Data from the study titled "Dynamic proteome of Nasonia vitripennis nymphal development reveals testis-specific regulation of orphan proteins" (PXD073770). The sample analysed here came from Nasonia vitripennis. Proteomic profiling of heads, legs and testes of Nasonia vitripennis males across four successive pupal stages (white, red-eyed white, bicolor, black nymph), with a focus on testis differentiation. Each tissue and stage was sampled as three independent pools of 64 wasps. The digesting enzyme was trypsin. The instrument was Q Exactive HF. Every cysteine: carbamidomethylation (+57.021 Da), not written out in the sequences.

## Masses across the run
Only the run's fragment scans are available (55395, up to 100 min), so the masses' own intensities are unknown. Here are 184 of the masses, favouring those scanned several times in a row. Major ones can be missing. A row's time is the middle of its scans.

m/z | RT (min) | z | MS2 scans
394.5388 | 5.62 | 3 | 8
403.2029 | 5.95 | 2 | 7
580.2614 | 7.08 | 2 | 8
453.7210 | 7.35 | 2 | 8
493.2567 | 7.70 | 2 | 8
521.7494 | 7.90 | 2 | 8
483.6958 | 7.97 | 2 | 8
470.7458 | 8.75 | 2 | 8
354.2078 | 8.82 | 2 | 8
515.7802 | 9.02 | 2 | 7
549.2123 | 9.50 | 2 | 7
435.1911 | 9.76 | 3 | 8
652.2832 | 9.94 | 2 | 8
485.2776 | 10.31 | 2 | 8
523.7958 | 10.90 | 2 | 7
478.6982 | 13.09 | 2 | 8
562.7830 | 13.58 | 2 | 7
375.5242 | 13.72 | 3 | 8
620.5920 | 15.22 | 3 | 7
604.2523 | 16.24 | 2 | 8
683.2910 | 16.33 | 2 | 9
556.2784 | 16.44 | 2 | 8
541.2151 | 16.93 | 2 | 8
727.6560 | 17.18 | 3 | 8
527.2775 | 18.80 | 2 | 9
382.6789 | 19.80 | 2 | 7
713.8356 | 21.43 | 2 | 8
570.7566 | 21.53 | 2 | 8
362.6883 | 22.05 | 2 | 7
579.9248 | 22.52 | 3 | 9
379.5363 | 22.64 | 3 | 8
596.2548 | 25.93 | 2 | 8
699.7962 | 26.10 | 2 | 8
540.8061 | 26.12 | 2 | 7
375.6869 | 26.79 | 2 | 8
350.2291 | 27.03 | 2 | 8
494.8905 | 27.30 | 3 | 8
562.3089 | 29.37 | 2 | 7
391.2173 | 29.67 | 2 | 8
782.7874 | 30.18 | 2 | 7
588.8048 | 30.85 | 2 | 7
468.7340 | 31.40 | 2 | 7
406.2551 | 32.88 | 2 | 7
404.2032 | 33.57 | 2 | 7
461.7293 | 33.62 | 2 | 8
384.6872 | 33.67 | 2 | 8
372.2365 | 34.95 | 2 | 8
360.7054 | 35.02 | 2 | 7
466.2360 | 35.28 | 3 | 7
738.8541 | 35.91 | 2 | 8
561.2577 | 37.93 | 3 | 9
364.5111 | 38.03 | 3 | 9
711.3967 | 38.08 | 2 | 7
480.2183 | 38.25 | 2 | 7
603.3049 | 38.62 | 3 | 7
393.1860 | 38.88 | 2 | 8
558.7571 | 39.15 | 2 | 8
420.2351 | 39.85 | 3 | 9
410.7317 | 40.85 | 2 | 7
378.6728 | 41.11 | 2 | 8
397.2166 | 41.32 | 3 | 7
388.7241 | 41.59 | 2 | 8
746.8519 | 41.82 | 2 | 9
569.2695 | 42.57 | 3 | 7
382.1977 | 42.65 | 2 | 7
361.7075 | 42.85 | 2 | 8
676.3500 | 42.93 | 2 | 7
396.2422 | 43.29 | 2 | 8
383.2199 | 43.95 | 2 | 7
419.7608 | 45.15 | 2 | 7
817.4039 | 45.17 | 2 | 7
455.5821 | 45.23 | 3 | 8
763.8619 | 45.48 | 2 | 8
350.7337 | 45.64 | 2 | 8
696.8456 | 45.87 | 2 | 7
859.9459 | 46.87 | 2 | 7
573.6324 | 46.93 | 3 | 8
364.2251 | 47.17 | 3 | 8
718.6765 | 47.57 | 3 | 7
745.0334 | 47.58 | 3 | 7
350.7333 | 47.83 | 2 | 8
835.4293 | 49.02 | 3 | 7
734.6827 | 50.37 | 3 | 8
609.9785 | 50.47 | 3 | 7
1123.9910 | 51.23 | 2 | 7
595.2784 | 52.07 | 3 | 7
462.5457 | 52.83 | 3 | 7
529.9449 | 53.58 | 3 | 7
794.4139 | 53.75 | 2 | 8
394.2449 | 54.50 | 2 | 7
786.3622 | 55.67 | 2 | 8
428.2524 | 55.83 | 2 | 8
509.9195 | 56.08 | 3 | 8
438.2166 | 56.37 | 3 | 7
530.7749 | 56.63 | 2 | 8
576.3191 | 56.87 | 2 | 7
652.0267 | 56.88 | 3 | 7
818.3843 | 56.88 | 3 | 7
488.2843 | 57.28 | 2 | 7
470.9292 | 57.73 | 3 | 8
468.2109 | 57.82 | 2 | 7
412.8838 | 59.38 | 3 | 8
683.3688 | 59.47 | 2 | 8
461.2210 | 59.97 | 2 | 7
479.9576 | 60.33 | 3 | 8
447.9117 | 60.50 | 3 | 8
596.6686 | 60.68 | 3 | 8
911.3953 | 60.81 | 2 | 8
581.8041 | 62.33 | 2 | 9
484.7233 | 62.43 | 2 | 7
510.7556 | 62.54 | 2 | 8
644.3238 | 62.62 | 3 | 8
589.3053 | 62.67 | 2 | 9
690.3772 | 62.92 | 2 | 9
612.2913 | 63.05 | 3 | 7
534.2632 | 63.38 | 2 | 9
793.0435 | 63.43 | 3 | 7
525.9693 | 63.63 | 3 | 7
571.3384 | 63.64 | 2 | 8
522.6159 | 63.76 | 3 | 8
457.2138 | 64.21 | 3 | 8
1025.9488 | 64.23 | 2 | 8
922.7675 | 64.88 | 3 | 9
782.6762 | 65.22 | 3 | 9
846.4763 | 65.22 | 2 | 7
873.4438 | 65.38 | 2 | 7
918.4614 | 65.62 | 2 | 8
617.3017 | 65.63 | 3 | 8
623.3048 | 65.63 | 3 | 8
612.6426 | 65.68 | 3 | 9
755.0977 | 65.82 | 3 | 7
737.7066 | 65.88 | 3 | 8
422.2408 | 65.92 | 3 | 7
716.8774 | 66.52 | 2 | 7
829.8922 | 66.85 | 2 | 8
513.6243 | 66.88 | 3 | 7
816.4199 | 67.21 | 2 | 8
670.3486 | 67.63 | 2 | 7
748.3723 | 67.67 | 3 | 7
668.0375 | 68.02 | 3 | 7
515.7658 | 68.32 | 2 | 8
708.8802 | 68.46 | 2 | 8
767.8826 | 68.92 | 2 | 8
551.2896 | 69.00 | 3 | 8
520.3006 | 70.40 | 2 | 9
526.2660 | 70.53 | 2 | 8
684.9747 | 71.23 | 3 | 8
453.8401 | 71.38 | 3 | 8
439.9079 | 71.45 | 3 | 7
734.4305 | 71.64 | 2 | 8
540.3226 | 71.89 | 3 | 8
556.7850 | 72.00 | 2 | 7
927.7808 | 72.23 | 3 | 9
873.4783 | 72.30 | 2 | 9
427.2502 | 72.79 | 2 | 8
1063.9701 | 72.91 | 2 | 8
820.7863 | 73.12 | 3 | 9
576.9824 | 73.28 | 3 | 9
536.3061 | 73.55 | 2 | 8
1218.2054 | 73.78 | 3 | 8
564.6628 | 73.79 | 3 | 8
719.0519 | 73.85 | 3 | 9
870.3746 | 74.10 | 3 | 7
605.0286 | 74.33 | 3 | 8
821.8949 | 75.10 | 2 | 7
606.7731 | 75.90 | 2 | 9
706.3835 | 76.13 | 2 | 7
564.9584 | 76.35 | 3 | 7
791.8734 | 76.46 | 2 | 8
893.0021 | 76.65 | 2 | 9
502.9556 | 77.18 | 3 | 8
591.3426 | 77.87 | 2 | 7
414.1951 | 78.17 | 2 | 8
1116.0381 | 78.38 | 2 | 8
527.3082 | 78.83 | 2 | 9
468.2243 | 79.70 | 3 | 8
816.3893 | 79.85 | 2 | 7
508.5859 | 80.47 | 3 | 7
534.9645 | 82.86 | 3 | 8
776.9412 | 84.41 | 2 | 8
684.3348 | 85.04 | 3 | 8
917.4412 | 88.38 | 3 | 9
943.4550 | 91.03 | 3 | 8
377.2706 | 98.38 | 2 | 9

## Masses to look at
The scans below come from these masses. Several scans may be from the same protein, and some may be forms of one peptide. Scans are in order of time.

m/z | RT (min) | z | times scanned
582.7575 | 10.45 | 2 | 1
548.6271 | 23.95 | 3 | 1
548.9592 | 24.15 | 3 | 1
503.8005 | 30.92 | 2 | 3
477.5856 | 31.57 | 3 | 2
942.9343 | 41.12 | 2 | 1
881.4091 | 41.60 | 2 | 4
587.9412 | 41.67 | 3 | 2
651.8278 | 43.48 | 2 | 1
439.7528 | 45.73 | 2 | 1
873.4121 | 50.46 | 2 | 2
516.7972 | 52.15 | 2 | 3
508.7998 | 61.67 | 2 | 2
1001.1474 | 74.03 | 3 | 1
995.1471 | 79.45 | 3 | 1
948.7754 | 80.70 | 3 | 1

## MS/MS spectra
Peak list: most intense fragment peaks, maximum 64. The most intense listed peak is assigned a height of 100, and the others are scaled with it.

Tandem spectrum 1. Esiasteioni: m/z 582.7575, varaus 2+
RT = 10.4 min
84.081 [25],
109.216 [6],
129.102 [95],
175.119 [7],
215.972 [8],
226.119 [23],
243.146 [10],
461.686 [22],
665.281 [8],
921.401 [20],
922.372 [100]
Explained peaks: y1 = 175.119 | y6 = 665.281 | y8 = 922.372 | y8^2 = 461.686 | b2 = 243.146 | b2-NH3 = 226.119 | imm. K-NH3 = 84.081
Proposed sequence: KNPCGMCAAR (90%)

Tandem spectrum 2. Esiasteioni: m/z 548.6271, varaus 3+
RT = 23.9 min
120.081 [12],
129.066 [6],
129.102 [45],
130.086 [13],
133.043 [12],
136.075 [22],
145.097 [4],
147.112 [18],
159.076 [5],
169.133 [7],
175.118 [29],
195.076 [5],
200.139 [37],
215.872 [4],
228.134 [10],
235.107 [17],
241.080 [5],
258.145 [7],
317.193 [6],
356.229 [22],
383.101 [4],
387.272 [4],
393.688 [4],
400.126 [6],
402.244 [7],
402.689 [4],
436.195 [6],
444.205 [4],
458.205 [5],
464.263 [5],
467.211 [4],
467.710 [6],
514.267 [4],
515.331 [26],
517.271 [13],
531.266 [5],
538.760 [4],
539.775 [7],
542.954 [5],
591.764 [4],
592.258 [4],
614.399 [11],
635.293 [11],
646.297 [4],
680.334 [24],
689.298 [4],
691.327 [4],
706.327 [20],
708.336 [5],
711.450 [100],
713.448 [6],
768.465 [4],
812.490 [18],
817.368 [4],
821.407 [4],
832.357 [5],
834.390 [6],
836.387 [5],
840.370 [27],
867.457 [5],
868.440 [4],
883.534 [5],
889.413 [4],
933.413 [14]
Explained peaks: y1 = 175.118 | y3 = 387.272 | y4 = 515.331 | y5 = 614.399 | y6 = 711.450 | y6^2 = 356.229 | y7 = 812.490 | y8 = 883.534 | b5 = 514.267 | b8 = 832.357 | b9 = 933.413 | b9^2 = 467.211 | b9-H2O^2 = 458.205 | precursor-NH3^3 = 542.954 | imm. C(cam) = 133.043
Proposed sequence: GRKGDCSATPVQLVR (99%)

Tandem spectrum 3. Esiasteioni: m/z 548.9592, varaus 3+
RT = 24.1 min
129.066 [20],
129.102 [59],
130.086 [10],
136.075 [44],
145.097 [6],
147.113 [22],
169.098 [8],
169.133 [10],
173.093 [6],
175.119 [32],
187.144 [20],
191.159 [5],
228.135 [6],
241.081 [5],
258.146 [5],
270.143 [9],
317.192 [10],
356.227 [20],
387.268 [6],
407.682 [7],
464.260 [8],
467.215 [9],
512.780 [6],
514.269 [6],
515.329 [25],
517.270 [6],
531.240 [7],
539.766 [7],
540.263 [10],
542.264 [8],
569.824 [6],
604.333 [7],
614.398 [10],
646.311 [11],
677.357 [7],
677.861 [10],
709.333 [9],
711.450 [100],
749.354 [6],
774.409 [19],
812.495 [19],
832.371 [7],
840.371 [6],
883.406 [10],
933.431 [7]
Explained peaks: y1 = 175.119 | y3 = 387.268 | y4 = 515.329 | y5 = 614.398 | y6 = 711.450 | y6^2 = 356.227 | y7 = 812.495 | b5 = 514.269 | b8 = 832.371 | b9 = 933.431 | b9^2 = 467.215 | b8-H2O^2 = 407.682 | internal ATP = 270.143
Proposed sequence: GRKGDCSATPVQLVR at M+1 (99%)

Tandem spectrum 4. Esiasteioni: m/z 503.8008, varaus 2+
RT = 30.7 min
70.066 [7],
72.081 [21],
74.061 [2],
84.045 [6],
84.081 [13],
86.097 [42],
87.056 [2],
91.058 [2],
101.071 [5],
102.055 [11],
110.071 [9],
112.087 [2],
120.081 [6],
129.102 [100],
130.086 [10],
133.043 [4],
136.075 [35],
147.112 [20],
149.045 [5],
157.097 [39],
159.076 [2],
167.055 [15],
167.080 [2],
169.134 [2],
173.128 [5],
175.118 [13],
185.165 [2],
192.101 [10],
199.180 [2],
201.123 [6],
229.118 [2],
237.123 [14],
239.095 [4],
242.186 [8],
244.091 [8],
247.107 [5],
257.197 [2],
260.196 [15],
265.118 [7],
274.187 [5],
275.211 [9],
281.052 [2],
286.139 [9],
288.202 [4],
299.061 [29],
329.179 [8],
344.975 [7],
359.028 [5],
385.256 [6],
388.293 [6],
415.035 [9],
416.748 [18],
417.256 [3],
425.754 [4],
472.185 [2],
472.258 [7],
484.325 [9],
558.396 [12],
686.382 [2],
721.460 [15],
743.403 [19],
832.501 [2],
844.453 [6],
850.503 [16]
Explained peaks: y1 = 147.112 | y3 = 388.293 | y5 = 558.396 | y6 = 721.460 | y7 = 850.503 | y7^2 = 425.754 | b2 = 157.097 | b3 = 286.139 | y1-NH3 = 130.086 | y2-H2O = 257.197 | y7-H2O^2 = 416.748 | a2 = 129.102 | internal VE-CO = 201.123 | internal VE = 229.118 | internal LK = 242.186 | imm. V = 72.081 | imm. E-H2O = 84.045 | imm. K-NH3 = 84.081 | imm. L/I = 86.097 | imm. E = 102.055 | imm. Y = 136.075
Proposed sequence: GVEYGILKK (99%)

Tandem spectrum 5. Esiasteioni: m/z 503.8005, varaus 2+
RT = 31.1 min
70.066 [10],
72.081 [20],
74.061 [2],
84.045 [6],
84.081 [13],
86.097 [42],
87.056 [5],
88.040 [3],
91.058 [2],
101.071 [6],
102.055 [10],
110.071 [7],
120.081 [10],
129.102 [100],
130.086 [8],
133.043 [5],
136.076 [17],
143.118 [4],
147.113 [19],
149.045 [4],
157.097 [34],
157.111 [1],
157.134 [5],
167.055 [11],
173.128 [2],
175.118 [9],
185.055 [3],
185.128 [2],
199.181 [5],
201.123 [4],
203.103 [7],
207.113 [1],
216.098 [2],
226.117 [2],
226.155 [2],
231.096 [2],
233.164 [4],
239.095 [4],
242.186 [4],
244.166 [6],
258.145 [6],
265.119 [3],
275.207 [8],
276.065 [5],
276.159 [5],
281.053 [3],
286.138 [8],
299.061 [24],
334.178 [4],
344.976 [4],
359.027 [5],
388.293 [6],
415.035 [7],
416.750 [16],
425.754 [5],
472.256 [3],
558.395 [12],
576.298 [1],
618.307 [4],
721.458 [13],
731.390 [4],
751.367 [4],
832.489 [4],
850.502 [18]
The same precursor as scan 4 and at about the same time. The peaks in common include that scan's b2, b3, y1, y3, y5, y6, y7 and y7^2.
Explained peaks: y1 = 147.113 | y2 = 275.207 | y3 = 388.293 | y5 = 558.395 | y6 = 721.458 | y7 = 850.502 | y7^2 = 425.754 | b2 = 157.097 | b3 = 286.138 | y1-NH3 = 130.086 | y7-H2O = 832.489 | y7-H2O^2 = 416.750 | a2 = 129.102 | a3 = 258.145 | internal LK = 242.186 | internal YGI = 334.178 | imm. V = 72.081 | imm. E-H2O = 84.045 | imm. K-NH3 = 84.081 | imm. L/I = 86.097 | imm. E = 102.055 | imm. Y = 136.076
Proposed sequence: GVEYGILKK (99%)

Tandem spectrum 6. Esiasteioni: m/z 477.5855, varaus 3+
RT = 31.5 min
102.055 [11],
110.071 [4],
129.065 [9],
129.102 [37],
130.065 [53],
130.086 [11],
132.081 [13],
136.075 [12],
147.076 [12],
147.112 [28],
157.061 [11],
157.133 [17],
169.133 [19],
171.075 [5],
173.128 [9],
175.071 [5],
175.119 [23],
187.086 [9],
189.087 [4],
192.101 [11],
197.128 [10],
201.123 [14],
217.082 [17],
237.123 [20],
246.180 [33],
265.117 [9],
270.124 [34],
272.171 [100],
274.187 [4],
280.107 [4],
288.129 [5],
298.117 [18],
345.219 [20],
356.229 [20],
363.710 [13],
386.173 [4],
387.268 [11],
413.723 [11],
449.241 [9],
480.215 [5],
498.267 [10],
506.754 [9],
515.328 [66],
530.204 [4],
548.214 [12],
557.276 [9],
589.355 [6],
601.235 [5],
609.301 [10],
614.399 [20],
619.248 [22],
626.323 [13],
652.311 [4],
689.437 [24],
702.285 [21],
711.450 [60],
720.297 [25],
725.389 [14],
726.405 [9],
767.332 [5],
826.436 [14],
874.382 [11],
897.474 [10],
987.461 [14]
Against scan 2, this peptide measures about 213.12 Da lighter. Shared peaks include scan 2's y1, y3, y4, y5, y6 and y6^2. Moved by the same mass: scan 2's b9 to 720.297 (b7 here).
Explained peaks: y1 = 175.119 | y2 = 274.187 | y3 = 387.268 | y4 = 515.328 | y5 = 614.399 | y6 = 711.450 | y6^2 = 356.229 | b5 = 548.214 | b6 = 619.248 | b7 = 720.297 | b5-H2O = 530.204 | b6-H2O = 601.235 | b7-H2O = 702.285
Proposed sequence: KGDCSATPVQLVR (99%)
Probable co-eluting peptide: EWTDATVQHDVK (3+, m/z 476.90): y1 = 147.112 | y2 = 246.180 | y4 = 498.267 | y5 = 626.323 | y6 = 725.389 | y7 = 826.436 | y8 = 897.474

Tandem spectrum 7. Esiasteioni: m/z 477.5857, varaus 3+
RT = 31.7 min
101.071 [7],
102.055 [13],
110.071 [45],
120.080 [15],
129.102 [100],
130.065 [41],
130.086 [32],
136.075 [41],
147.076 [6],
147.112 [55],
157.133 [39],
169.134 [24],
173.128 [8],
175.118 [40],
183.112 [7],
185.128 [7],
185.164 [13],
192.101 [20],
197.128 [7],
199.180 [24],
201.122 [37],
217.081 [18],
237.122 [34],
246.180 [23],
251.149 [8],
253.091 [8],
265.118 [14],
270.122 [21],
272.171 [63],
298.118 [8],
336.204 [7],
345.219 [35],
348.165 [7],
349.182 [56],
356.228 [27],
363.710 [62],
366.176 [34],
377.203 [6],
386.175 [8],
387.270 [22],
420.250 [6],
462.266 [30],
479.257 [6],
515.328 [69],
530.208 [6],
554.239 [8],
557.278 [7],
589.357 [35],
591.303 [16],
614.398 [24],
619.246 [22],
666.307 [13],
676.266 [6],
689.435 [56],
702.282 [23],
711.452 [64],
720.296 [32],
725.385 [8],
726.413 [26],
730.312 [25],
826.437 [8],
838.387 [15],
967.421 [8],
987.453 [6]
The same precursor as scan 6 and at about the same time. Shared peaks include that scan's b6, b7, y1, y3, y4, y5, y6 and y6^2.
Explained peaks: y1 = 175.118 | y3 = 387.270 | y4 = 515.328 | y5 = 614.398 | y6 = 711.452 | y6^2 = 356.228 | b6 = 619.246 | b7 = 720.296 | b7-H2O = 702.282 | imm. Q = 101.071
Proposed sequence: KGDCSATPVQLVR (99%)

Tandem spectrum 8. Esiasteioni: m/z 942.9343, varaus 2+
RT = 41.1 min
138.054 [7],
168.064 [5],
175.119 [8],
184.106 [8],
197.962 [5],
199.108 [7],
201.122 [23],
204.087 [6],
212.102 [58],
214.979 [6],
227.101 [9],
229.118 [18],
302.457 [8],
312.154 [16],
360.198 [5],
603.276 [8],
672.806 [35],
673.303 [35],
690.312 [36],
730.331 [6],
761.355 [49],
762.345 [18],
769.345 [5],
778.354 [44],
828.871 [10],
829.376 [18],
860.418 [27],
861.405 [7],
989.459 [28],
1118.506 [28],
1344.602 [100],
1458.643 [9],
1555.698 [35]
Explained peaks: y1 = 175.119 | y3 = 360.198 | y5 = 603.276 | y6 = 690.312 | y7 = 761.355 | y8 = 860.418 | y9 = 989.459 | y10 = 1118.506 | y12 = 1344.602 | y12^2 = 672.806 | y13 = 1458.643 | y14 = 1555.698 | y14^2 = 778.354 | y15^2 = 828.871 | b2 = 229.118 | y14-H2O^2 = 769.345 | b3-H2O = 312.154 | a2 = 201.122 | internal PN-CO = 184.106 | internal TP = 199.108 | internal PN = 212.102 | internal PE = 227.101 | y12^2+i = 673.303 | y15^2+i = 829.376
Proposed sequence: EVTPNPEEEVASNEANR (99%)

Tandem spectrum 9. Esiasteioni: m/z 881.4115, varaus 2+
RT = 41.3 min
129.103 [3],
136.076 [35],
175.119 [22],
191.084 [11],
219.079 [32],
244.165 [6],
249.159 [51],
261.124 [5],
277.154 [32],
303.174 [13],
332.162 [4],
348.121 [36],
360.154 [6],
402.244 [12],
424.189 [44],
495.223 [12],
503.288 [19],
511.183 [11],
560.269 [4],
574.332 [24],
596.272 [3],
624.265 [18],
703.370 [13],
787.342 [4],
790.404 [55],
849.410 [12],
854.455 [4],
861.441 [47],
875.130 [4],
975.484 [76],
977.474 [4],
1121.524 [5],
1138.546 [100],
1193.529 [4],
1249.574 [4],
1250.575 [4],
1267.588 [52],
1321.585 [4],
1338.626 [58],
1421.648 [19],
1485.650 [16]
Explained peaks: y1 = 175.119 | y2 = 303.174 | y3 = 402.244 | y4 = 503.288 | y5 = 574.332 | y6 = 703.370 | y7 = 790.404 | y8 = 861.441 | y9 = 975.484 | y10 = 1138.546 | y11 = 1267.588 | y12 = 1338.626 | y13 = 1485.650 | b2 = 277.154 | b3 = 424.189 | b4 = 495.223 | b5 = 624.265 | y10-NH3 = 1121.524 | y11-H2O = 1249.574 | y12-NH3 = 1321.585 | b5-CH4SO = 560.269 | a2 = 249.159 | a5 = 596.272 | precursor-CH4SO^2 = 849.410 | internal M[Oxidation]A-CO = 191.084 | internal M[Oxidation]A = 219.079 | internal IM[Oxidation] = 261.124 | internal IM[Oxidation]A = 332.162 | internal M[Oxidation]AE = 348.121 | internal M[Oxidation]AEY = 511.183 | imm. Y = 136.076 | y11-H2O+i = 1250.575
Proposed sequence: YIM[Oxidation]AEYNASEATVQR (99%)

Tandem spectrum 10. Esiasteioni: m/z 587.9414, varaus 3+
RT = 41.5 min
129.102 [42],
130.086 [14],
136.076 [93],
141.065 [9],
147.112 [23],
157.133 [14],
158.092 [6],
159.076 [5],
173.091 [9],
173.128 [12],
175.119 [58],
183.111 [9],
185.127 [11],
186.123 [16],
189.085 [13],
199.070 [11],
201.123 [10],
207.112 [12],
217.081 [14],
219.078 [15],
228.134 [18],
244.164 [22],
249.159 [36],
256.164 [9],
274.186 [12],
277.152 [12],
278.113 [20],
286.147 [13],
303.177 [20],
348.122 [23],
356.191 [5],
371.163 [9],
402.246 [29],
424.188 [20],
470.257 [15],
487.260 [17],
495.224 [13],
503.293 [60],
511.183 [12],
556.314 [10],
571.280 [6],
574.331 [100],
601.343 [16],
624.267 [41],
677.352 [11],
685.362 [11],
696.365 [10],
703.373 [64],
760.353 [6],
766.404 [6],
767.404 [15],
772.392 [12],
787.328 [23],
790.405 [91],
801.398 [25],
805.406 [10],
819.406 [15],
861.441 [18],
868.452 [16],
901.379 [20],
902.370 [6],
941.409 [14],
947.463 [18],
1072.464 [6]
Same neutral mass as scan 9, in a different charge state and at about the same time. Recurring here: that scan's y1, y2, y3, y4, y5, y6, y7 and y8.
Explained peaks: y1 = 175.119 | y2 = 303.177 | y3 = 402.246 | y4 = 503.293 | y5 = 574.331 | y6 = 703.373 | y7 = 790.405 | y8 = 861.441 | b2 = 277.152 | b3 = 424.188 | b4 = 495.224 | b5 = 624.267 | b6 = 787.328 | b7 = 901.379 | y1-NH3 = 158.092 | y2-NH3 = 286.147 | y5-H2O = 556.314 | y6-H2O = 685.362 | y7-H2O = 772.392 | a2 = 249.159 | internal AS-H2O = 141.065 | internal AS = 159.076 | internal AT = 173.091 | internal TV-CO = 173.128 | internal TV-H2O = 183.111 | internal SE-CO = 189.085 | internal SE-H2O = 199.070 | internal TV = 201.123 | internal SE = 217.081 | internal M[Oxidation]A = 219.078 | internal VQ = 228.134 | internal YN = 278.113 | internal M[Oxidation]AE = 348.122 | internal M[Oxidation]AEY = 511.183 | imm. Y = 136.076
Proposed sequence: YIM[Oxidation]AEYNASEATVQR (99%)

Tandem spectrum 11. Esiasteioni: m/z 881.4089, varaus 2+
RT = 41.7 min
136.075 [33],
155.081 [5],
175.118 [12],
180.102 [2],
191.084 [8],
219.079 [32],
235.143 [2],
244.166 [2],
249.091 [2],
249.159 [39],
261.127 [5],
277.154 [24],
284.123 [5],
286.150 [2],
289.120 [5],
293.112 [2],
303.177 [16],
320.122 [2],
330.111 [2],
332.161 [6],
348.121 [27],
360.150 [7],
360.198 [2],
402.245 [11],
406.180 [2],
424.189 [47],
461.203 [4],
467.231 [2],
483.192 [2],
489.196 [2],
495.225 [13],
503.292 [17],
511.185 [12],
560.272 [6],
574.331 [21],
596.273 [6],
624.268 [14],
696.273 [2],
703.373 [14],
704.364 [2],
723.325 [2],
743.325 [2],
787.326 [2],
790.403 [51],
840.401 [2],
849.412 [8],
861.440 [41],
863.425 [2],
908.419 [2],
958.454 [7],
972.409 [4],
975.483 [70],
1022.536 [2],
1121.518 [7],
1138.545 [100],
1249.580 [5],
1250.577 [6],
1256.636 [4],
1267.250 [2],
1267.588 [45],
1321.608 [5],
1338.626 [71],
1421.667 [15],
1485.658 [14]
The same neutral mass as scan 10, in a different charge state and at about the same time. The peaks in common include that scan's y1, y2, y3, y4, y5, y6, y7 and y8.
Explained peaks: y1 = 175.118 | y2 = 303.177 | y3 = 402.245 | y4 = 503.292 | y5 = 574.331 | y6 = 703.373 | y7 = 790.403 | y8 = 861.440 | y9 = 975.483 | y10 = 1138.545 | y11 = 1267.588 | y12 = 1338.626 | y13 = 1485.658 | b2 = 277.154 | b3 = 424.189 | b4 = 495.225 | b5 = 624.268 | b6 = 787.326 | b8 = 972.409 | y2-NH3 = 286.150 | y9-NH3 = 958.454 | y10-NH3 = 1121.518 | y11-H2O = 1249.580 | y12-NH3 = 1321.608 | y13-CH4SO = 1421.667 | b3-H2O = 406.180 | b5-CH4SO = 560.272 | a2 = 249.159 | a4 = 467.231 | a5 = 596.273 | precursor-CH4SO^2 = 849.412 | internal M[Oxidation]A-CO = 191.084 | internal M[Oxidation]A = 219.079 | internal IM[Oxidation] = 261.127 | internal EY = 293.112 | internal M[Oxidation]AE-H2O = 330.111 | internal IM[Oxidation]A = 332.161 | internal M[Oxidation]AE = 348.121 | internal IM[Oxidation]AE = 461.203 | internal M[Oxidation]AEY = 511.185 | imm. Y = 136.075 | y11-H2O+i = 1250.577
Proposed sequence: YIM[Oxidation]AEYNASEATVQR (99%)

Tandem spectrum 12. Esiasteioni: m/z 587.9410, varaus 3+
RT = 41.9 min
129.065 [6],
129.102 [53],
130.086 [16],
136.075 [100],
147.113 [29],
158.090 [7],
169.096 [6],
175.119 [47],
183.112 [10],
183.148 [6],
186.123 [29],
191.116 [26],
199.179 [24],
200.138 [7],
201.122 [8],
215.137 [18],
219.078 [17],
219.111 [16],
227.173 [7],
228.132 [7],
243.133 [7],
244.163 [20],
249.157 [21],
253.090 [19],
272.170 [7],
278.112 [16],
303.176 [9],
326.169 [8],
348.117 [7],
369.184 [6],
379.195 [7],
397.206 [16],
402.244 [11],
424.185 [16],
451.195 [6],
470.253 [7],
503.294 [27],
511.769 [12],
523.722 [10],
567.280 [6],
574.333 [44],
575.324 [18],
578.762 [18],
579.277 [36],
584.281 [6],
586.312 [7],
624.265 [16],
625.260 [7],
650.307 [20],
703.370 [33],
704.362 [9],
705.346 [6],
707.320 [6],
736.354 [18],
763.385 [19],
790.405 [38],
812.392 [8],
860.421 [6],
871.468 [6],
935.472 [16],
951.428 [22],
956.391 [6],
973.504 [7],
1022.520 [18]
The same precursor as scan 10 and at about the same time. The peaks in common include that scan's b5, y1, y2, y3, y4, y5, y6 and y7.
Explained peaks: y1 = 175.119 | y2 = 303.176 | y3 = 402.244 | y4 = 503.294 | y5 = 574.333 | y6 = 703.370 | y7 = 790.405 | b3 = 424.185 | b5 = 624.265 | y1-NH3 = 158.090 | a2 = 249.157 | imm. Y = 136.075
Proposed sequence: YIM[Oxidation]AEYNASEATVQR (99%)

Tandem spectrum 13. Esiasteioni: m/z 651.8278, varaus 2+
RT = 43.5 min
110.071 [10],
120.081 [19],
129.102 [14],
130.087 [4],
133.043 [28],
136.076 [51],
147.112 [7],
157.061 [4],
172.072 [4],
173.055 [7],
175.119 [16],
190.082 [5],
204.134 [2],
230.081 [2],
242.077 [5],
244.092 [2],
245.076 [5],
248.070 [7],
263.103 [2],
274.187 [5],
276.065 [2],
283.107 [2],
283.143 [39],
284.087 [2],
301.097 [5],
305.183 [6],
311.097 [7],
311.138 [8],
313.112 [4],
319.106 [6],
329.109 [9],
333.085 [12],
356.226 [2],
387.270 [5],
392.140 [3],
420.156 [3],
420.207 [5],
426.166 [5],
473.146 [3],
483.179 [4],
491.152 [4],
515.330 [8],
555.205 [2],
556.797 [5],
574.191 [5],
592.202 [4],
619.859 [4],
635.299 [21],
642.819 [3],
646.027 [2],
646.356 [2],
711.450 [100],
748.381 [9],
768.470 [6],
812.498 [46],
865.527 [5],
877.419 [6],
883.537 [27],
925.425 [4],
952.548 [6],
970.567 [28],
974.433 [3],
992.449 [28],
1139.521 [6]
Compared with scan 6, this peptide measures about 128.09 Da lighter. Recurring here: that scan's y1, y2, y3, y4, y6 and y6^2. Moved by the same mass: scan 6's b6 to 491.152 (b5 here), b7 to 592.202 (b6 here).
Explained peaks: y1 = 175.119 | y2 = 274.187 | y3 = 387.270 | y4 = 515.330 | y6 = 711.450 | y6^2 = 356.226 | y7 = 812.498 | y8 = 883.537 | y9 = 970.567 | b2 = 173.055 | b3 = 333.085 | b5 = 491.152 | b6 = 592.202 | y8-H2O = 865.527 | y9-H2O = 952.548 | y10-H2O^2 = 556.797 | b5-H2O = 473.146 | b6-H2O = 574.191 | precursor-H2O^2 = 642.819 | internal CS = 248.070 | internal DC = 276.065 | internal CSA-H2O = 301.097 | internal CSA = 319.106 | internal CSAT = 420.156 | imm. C(cam) = 133.043
Proposed sequence: GDCSATPVQLVR (99%)
Probable co-eluting peptide: YFDEISQDTGK (2+, m/z 651.80): y1 = 147.112 | y2 = 204.134 | y3 = 305.183 | b2 = 311.138 | y4 = 420.207 | b3 = 426.166 | b4 = 555.205 | y6 = 635.299 | y7 = 748.381 | y8 = 877.419 | y9 = 992.449 | y10 = 1139.521

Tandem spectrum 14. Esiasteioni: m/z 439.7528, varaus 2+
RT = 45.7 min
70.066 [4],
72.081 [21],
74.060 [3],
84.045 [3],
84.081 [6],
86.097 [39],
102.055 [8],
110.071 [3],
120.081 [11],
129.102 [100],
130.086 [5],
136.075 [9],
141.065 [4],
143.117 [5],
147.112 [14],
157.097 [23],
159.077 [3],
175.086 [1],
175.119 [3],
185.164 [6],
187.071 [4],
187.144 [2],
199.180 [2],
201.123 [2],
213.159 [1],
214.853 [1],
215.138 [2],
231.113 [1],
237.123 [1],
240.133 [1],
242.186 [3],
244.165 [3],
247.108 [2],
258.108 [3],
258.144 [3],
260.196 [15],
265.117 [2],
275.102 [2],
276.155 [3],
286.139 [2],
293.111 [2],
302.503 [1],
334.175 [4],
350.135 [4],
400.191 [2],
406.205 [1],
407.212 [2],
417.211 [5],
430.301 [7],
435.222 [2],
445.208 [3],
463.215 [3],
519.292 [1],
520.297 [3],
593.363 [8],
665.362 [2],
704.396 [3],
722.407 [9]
Against scan 5, this peptide measures about 128.10 Da lighter. Shared peaks include scan 5's b2, b3 and y1. Shifted by that mass: scan 5's y3 to 260.196 (y2 here), y5 to 430.301 (y4 here), y6 to 593.363 (y5 here), y7 to 722.407 (y6 here).
Explained peaks: y1 = 147.112 | y2 = 260.196 | y4 = 430.301 | y5 = 593.363 | y6 = 722.407 | b2 = 157.097 | b3 = 286.139 | y1-NH3 = 130.086 | y2-H2O = 242.186 | y6-H2O = 704.396 | a2 = 129.102 | a3 = 258.144 | internal EY-CO = 265.117 | internal EY-H2O = 275.102 | internal EY = 293.111 | internal YGI = 334.175 | internal EYG = 350.135 | internal EYGI = 463.215 | imm. V = 72.081 | imm. E-H2O = 84.045 | imm. K-NH3 = 84.081 | imm. L/I = 86.097 | imm. E = 102.055 | imm. Y = 136.075
Proposed sequence: GVEYGILK (99%)

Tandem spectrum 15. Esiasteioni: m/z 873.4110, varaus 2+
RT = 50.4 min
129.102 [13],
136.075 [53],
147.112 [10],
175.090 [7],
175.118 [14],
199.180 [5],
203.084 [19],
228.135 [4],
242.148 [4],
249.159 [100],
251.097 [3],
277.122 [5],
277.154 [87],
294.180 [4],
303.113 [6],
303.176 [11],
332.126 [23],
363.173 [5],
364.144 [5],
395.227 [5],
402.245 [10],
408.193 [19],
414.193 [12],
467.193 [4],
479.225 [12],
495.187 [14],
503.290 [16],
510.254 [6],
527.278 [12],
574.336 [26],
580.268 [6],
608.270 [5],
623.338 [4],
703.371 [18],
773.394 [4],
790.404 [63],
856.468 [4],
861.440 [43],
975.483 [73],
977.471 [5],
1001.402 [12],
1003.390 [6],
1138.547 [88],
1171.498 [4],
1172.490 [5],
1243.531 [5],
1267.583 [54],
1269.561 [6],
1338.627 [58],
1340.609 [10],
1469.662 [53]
Against scan 12, this peptide measures about 15.99 Da lighter. Recurring here: scan 12's y1, y2, y3, y4, y6 and y7. Moved by the same mass: scan 12's b3 to 408.193, b5 to 608.270.
Explained peaks: y1 = 175.118 | y2 = 303.176 | y3 = 402.245 | y4 = 503.290 | y6 = 703.371 | y7 = 790.404 | y8 = 861.440 | y9 = 975.483 | y10 = 1138.547 | y11 = 1267.583 | y12 = 1338.627 | y13 = 1469.662 | b2 = 277.154 | b3 = 408.193 | b4 = 479.225 | b5 = 608.270 | b10 = 1172.490 | b11 = 1243.531 | a2 = 249.159 | internal MA-CO = 175.090 | internal MA = 203.084 | internal VQ = 228.135 | internal MAE = 332.126 | internal MAEY = 495.187 | imm. Y = 136.075
Proposed sequence: YIMAEYNASEATVQR (99%)

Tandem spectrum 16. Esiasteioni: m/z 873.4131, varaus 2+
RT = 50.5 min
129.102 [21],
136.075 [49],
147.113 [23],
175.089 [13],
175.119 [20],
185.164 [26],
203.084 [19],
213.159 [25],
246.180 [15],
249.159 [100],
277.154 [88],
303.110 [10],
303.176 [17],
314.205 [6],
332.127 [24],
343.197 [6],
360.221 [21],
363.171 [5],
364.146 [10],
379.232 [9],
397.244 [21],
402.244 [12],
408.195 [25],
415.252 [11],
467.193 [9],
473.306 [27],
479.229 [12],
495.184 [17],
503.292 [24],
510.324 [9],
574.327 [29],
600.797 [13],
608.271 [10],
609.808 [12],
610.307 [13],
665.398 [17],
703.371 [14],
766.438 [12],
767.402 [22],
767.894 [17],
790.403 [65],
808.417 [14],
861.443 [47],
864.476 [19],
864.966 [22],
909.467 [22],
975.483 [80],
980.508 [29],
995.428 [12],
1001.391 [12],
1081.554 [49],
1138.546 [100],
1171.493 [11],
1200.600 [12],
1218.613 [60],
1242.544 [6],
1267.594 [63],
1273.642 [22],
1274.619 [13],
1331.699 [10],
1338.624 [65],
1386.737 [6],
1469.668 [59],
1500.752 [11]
The same precursor as scan 15 and at about the same time. Recurring here: scan 15's y6, y7, y8, y9, y10, y11, y12 and y13.
Explained peaks: y1 = 175.119 | y2 = 303.176 | y3 = 402.244 | y4 = 503.292 | y5 = 574.327 | y6 = 703.371 | y7 = 790.403 | y8 = 861.443 | y9 = 975.483 | y10 = 1138.546 | y11 = 1267.594 | y12 = 1338.624 | y13 = 1469.668 | b2 = 277.154 | b3 = 408.195 | b4 = 479.229 | b5 = 608.271 | a2 = 249.159 | internal MA-CO = 175.089 | internal MA = 203.084 | internal MAE = 332.127 | internal AEY = 364.146 | imm. Y = 136.075
Proposed sequence: YIMAEYNASEATVQR (99%)
Probable co-eluting peptide: LVTTLHTATGYDLNVK (2+, m/z 873.47): y1 = 147.113 | b2 = 213.159 | y2 = 246.180 | b3 = 314.205 | y3 = 360.221 | b4 = 415.252 | y4 = 473.306 | b6 = 665.398 | y7 = 808.417 | y8 = 909.467 | y9 = 980.508 | y10 = 1081.554 | y11 = 1218.613 | b12 = 1273.642 | y12 = 1331.699

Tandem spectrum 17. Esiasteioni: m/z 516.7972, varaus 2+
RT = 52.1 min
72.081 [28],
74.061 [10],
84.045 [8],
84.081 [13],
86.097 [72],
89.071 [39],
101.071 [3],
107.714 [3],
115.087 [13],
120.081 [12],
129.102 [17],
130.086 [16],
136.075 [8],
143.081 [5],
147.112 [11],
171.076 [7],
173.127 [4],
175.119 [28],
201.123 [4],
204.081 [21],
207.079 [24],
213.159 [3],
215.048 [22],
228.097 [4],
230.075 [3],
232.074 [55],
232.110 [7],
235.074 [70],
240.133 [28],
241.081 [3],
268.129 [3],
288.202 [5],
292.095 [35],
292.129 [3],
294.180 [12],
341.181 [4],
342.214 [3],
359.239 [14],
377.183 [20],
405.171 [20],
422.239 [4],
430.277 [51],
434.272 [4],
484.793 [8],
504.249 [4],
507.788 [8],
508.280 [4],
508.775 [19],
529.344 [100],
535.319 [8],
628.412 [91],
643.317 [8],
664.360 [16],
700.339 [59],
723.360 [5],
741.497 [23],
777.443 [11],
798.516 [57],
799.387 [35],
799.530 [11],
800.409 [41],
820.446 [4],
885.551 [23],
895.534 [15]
Explained peaks: y1 = 175.119 | y2 = 288.202 | y3 = 359.239 | y4 = 430.277 | y5 = 529.344 | y6 = 628.412 | y7 = 741.497 | y8 = 798.516 | y9 = 885.551 | b2 = 235.074 | b3 = 292.095 | b5 = 504.249 | y3-NH3 = 342.214 | y9-H2O^2 = 434.272 | b2-CH4SO = 171.076 | b3-CH4SO = 228.097 | b4-CH4SO = 341.181 | a2 = 207.079 | precursor-H2O^2 = 507.788 | precursor-NH3^2 = 508.280 | internal AA-CO = 115.087 | internal AA = 143.081 | internal LV = 213.159 | imm. V = 72.081 | imm. L/I = 86.097
Proposed sequence: M[Oxidation]SGLVVAALR (99%)

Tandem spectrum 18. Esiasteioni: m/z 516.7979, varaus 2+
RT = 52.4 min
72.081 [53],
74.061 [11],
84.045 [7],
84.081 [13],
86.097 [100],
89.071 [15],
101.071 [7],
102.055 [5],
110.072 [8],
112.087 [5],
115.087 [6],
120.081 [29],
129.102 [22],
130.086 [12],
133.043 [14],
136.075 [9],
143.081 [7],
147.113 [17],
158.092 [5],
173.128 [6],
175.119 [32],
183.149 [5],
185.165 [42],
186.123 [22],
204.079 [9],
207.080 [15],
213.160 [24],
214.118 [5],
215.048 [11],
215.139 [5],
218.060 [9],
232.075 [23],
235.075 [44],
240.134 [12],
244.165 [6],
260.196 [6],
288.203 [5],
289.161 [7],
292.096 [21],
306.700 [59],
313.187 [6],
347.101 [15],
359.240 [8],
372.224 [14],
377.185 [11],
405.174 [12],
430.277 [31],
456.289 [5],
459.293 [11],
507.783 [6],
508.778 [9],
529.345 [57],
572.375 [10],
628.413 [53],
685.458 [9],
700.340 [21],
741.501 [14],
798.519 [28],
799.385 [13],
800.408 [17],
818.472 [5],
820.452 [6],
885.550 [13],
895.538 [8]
Same precursor as scan 17 and at about the same time. The peaks in common include that scan's y2, y3, y4, y5, y6, y7, y8 and y9.
Explained peaks: y1 = 175.119 | y2 = 288.203 | y3 = 359.240 | y4 = 430.277 | y5 = 529.345 | y6 = 628.413 | y7 = 741.501 | y8 = 798.519 | y9 = 885.550 | b2 = 235.075 | b3 = 292.096 | y1-NH3 = 158.092 | a2 = 207.080 | internal AA-CO = 115.087 | internal AA = 143.081 | internal LV-CO = 185.165 | internal LV = 213.160 | imm. V = 72.081 | imm. L/I = 86.097 | imm. R-NH3 = 112.087
Proposed sequence: M[Oxidation]SGLVVAALR (99%)

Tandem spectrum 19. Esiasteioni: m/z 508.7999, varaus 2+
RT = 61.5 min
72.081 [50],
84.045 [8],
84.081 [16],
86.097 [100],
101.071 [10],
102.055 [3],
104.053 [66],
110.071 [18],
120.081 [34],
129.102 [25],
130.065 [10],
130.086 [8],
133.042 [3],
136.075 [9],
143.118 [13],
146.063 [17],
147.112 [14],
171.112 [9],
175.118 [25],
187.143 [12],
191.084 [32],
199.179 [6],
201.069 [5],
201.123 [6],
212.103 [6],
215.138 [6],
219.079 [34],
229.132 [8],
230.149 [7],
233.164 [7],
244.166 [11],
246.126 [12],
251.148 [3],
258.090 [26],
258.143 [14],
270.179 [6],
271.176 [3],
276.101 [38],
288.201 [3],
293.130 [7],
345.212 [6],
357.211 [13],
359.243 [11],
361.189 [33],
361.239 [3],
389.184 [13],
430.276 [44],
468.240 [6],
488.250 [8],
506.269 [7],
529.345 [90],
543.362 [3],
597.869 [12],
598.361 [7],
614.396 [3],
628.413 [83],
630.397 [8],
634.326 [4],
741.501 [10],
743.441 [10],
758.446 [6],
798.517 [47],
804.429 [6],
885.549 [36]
Against scan 17, the neutral mass is about 15.99 Da lighter. The peaks in common include scan 17's y2, y3, y4, y5, y6, y7, y8 and y9. Shifted by that mass: scan 17's b2 to 219.079, b3 to 276.101, b5 to 488.250.
Explained peaks: y1 = 175.118 | y2 = 288.201 | y3 = 359.243 | y4 = 430.276 | y5 = 529.345 | y6 = 628.413 | y7 = 741.501 | y8 = 798.517 | y9 = 885.549 | b2 = 219.079 | b3 = 276.101 | b4 = 389.184 | b5 = 488.250 | y2-NH3 = 271.176 | b2-H2O = 201.069 | b3-H2O = 258.090 | a2 = 191.084 | a4 = 361.189 | internal GL-CO = 143.118 | internal GL = 171.112 | internal SGL = 258.143 | internal GLV = 270.179 | internal SGLV = 357.211 | imm. V = 72.081 | imm. L/I = 86.097 | imm. M = 104.053
Proposed sequence: MSGLVVAALR (99%)

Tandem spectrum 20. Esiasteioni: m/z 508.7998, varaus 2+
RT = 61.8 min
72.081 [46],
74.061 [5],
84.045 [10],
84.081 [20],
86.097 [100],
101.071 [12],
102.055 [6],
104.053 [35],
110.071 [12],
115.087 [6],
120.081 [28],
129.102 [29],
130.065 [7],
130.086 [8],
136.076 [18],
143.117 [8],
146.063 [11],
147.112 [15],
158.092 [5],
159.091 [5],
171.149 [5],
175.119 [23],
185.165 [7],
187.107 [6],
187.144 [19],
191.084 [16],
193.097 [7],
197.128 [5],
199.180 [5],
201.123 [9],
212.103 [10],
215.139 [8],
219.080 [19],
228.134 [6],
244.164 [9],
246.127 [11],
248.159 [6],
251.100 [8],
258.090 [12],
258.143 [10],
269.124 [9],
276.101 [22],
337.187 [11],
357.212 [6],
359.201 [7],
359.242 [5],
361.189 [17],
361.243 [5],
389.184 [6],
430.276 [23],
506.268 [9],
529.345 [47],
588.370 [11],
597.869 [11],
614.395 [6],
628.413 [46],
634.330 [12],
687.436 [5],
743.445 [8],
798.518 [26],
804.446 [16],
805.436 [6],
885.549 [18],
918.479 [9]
The same precursor as scan 19 and at about the same time. Shared peaks include scan 19's b4, y1, y3, y4, y5, y6, y8 and y9.
Explained peaks: y1 = 175.119 | y3 = 359.242 | y4 = 430.276 | y5 = 529.345 | y6 = 628.413 | y8 = 798.518 | y9 = 885.549 | b2 = 219.080 | b3 = 276.101 | b4 = 389.184 | y1-NH3 = 158.092 | b3-H2O = 258.090 | a2 = 191.084 | a4 = 361.189 | internal SGL = 258.143 | internal SGLV = 357.212 | imm. V = 72.081 | imm. L/I = 86.097 | imm. M = 104.053
Proposed sequence: MSGLVVAALR (99%)

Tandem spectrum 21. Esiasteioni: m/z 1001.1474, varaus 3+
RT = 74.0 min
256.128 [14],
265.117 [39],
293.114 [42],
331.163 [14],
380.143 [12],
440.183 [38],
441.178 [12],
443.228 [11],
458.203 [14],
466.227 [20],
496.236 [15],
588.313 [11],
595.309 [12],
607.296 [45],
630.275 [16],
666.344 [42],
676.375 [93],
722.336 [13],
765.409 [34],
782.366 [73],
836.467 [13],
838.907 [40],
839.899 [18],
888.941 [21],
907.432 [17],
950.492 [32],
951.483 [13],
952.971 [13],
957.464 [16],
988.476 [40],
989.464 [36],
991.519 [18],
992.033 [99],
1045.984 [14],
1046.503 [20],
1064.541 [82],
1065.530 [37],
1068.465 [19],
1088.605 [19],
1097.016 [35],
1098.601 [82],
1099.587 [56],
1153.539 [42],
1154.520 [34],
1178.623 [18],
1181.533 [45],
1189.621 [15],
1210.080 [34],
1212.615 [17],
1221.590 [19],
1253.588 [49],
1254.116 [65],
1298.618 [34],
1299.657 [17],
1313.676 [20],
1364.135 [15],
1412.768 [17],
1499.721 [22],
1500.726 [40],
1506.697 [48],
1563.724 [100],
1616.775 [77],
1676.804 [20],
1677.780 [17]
Explained peaks: y5 = 607.296 | y6 = 722.336 | y9 = 1068.465 | y10 = 1181.533 | y13 = 1506.697 | y14 = 1563.724 | y14^2 = 782.366 | y15 = 1676.804 | y15^2 = 838.907 | y17^2 = 952.971 | y18^2 = 988.476 | y19^2 = 1045.984 | y21^2 = 1153.539 | y22^2 = 1210.080 | y23^2 = 1253.588 | b4 = 331.163 | y14-CH4SO = 1499.721 | y23-CH4SO^2 = 1221.590 | b3-H2O = 256.128 | y14-CH4SO+i = 1500.726
Proposed sequence: TTAGYSLNTDAEVIGPLDLAQM[Oxidation]DSCGKR at M+2 (99%)

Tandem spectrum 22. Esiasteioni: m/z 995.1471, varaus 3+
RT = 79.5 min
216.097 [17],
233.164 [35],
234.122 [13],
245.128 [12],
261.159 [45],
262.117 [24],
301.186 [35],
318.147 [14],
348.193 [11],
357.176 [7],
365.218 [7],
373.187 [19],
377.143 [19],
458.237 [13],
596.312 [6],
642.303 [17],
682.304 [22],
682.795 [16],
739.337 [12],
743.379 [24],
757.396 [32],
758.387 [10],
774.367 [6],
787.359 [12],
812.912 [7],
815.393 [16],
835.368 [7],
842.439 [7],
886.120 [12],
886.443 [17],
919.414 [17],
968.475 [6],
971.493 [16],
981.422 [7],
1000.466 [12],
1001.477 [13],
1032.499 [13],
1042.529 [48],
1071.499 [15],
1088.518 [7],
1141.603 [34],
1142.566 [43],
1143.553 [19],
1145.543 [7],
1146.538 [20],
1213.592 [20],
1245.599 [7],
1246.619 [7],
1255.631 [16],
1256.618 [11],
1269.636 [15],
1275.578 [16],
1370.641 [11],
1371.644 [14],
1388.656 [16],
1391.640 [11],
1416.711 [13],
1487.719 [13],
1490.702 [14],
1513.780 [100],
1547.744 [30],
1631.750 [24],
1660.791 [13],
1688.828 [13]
Explained peaks: y8 = 981.422 | y13 = 1490.702 | y14^2 = 774.367 | y20^2 = 1088.518 | y21^2 = 1145.543 | y23^2 = 1245.599
Proposed sequence: TTAGYSLNTDAEVIGPLDLAQMDSCGKR (90%)
Probable co-eluting peptide: FLSQPFQVAEVFTGHPGK (2+, m/z 995.02): b2 = 261.159 | y3 = 301.186 | b3 = 348.193 | y6 = 596.312 | y7 = 743.379 | y9 = 971.493 | y10 = 1042.529 | y11 = 1141.603 | y14 = 1513.780 | b15 = 1688.828

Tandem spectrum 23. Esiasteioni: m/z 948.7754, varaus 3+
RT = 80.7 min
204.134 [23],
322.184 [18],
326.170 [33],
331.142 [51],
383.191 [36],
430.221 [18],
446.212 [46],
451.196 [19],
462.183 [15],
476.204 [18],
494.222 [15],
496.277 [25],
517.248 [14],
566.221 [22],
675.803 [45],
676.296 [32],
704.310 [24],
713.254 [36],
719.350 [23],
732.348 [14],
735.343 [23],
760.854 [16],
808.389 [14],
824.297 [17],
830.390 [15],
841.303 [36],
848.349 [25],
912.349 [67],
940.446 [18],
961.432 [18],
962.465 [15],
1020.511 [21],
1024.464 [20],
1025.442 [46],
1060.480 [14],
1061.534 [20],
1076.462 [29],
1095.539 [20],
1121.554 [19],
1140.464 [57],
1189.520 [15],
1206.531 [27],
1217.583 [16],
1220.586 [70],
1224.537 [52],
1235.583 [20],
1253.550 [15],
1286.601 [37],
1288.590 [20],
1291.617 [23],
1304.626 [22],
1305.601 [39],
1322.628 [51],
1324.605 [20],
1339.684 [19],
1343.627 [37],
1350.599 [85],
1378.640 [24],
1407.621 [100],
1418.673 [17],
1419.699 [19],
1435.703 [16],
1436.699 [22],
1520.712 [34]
Explained peaks: y2 = 204.134 | y4 = 451.196 | y5 = 566.221 | y6 = 713.254 | y7 = 841.303 | y8 = 912.349 | y9 = 1025.442 | y10 = 1140.464 | y11 = 1253.550 | y12 = 1350.599 | y12^2 = 675.803 | y13 = 1407.621 | y13^2 = 704.310 | y14 = 1520.712 | y14^2 = 760.854 | b5 = 494.222 | b8 = 808.389 | b10 = 1024.464 | b12 = 1224.537 | b14 = 1436.699 | y7-NH3 = 824.297 | y9-CH4SO = 961.432 | y10-CH4SO = 1076.462 | y12-CH4SO = 1286.601 | y13-CH4SO = 1343.627 | b12-H2O = 1206.531 | b13-H2O = 1305.601 | b14-H2O = 1418.673 | internal PLD = 326.170 | internal GPLD = 383.191
Proposed sequence: TTAGYSLNTDAEVIGPLDLAQM[Oxidation]DSCGK at M+1 (99%)

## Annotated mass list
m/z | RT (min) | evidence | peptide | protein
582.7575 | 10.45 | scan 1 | KNPCGMCAAR | H15 domain-containing protein (A0A7M7G1N2)
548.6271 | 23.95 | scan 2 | GRKGDCSATPVQLVR | H15 domain-containing protein (A0A7M7G1N2)
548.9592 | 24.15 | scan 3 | GRKGDCSATPVQLVR at M+1 | H15 domain-containing protein (A0A7M7G1N2)
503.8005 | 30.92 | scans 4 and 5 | GVEYGILKK | H15 domain-containing protein (A0A7M7G1N2)
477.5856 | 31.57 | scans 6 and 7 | KGDCSATPVQLVR | H15 domain-containing protein (A0A7M7G1N2)
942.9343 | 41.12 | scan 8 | EVTPNPEEEVASNEANR | H15 domain-containing protein (A0A7M7G1N2)
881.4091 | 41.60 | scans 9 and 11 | YIM[Oxidation]AEYNASEATVQR | H15 domain-containing protein (A0A7M7G1N2)
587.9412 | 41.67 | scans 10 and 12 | YIM[Oxidation]AEYNASEATVQR | H15 domain-containing protein (A0A7M7G1N2)
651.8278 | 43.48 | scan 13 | GDCSATPVQLVR | H15 domain-containing protein (A0A7M7G1N2)
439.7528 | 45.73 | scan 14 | GVEYGILK | H15 domain-containing protein (A0A7M7G1N2)
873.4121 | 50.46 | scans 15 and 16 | YIMAEYNASEATVQR | H15 domain-containing protein (A0A7M7G1N2)
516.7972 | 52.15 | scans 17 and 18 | M[Oxidation]SGLVVAALR | H15 domain-containing protein (A0A7M7G1N2)
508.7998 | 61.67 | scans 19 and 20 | MSGLVVAALR | H15 domain-containing protein (A0A7M7G1N2)
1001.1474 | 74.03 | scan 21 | TTAGYSLNTDAEVIGPLDLAQM[Oxidation]DSCGKR at M+2 | H15 domain-containing protein (A0A7M7G1N2)
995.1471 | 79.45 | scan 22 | TTAGYSLNTDAEVIGPLDLAQMDSCGKR | H15 domain-containing protein (A0A7M7G1N2)
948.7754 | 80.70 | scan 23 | TTAGYSLNTDAEVIGPLDLAQM[Oxidation]DSCGK at M+1 | H15 domain-containing protein (A0A7M7G1N2)

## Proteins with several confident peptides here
- Scans 1, 2, 3, 4, 5, 6, 7, 8, 9, 10, 11, 12, 13, 14, 15, 16, 17, 18, 19, 20, 21, 22 and 23: 11 peptides of H15 domain-containing protein (100116183, A0A7M7G1N2). These scans cover residues 10-19, 35-49, 58-94 and 128-169 of its 216 residues.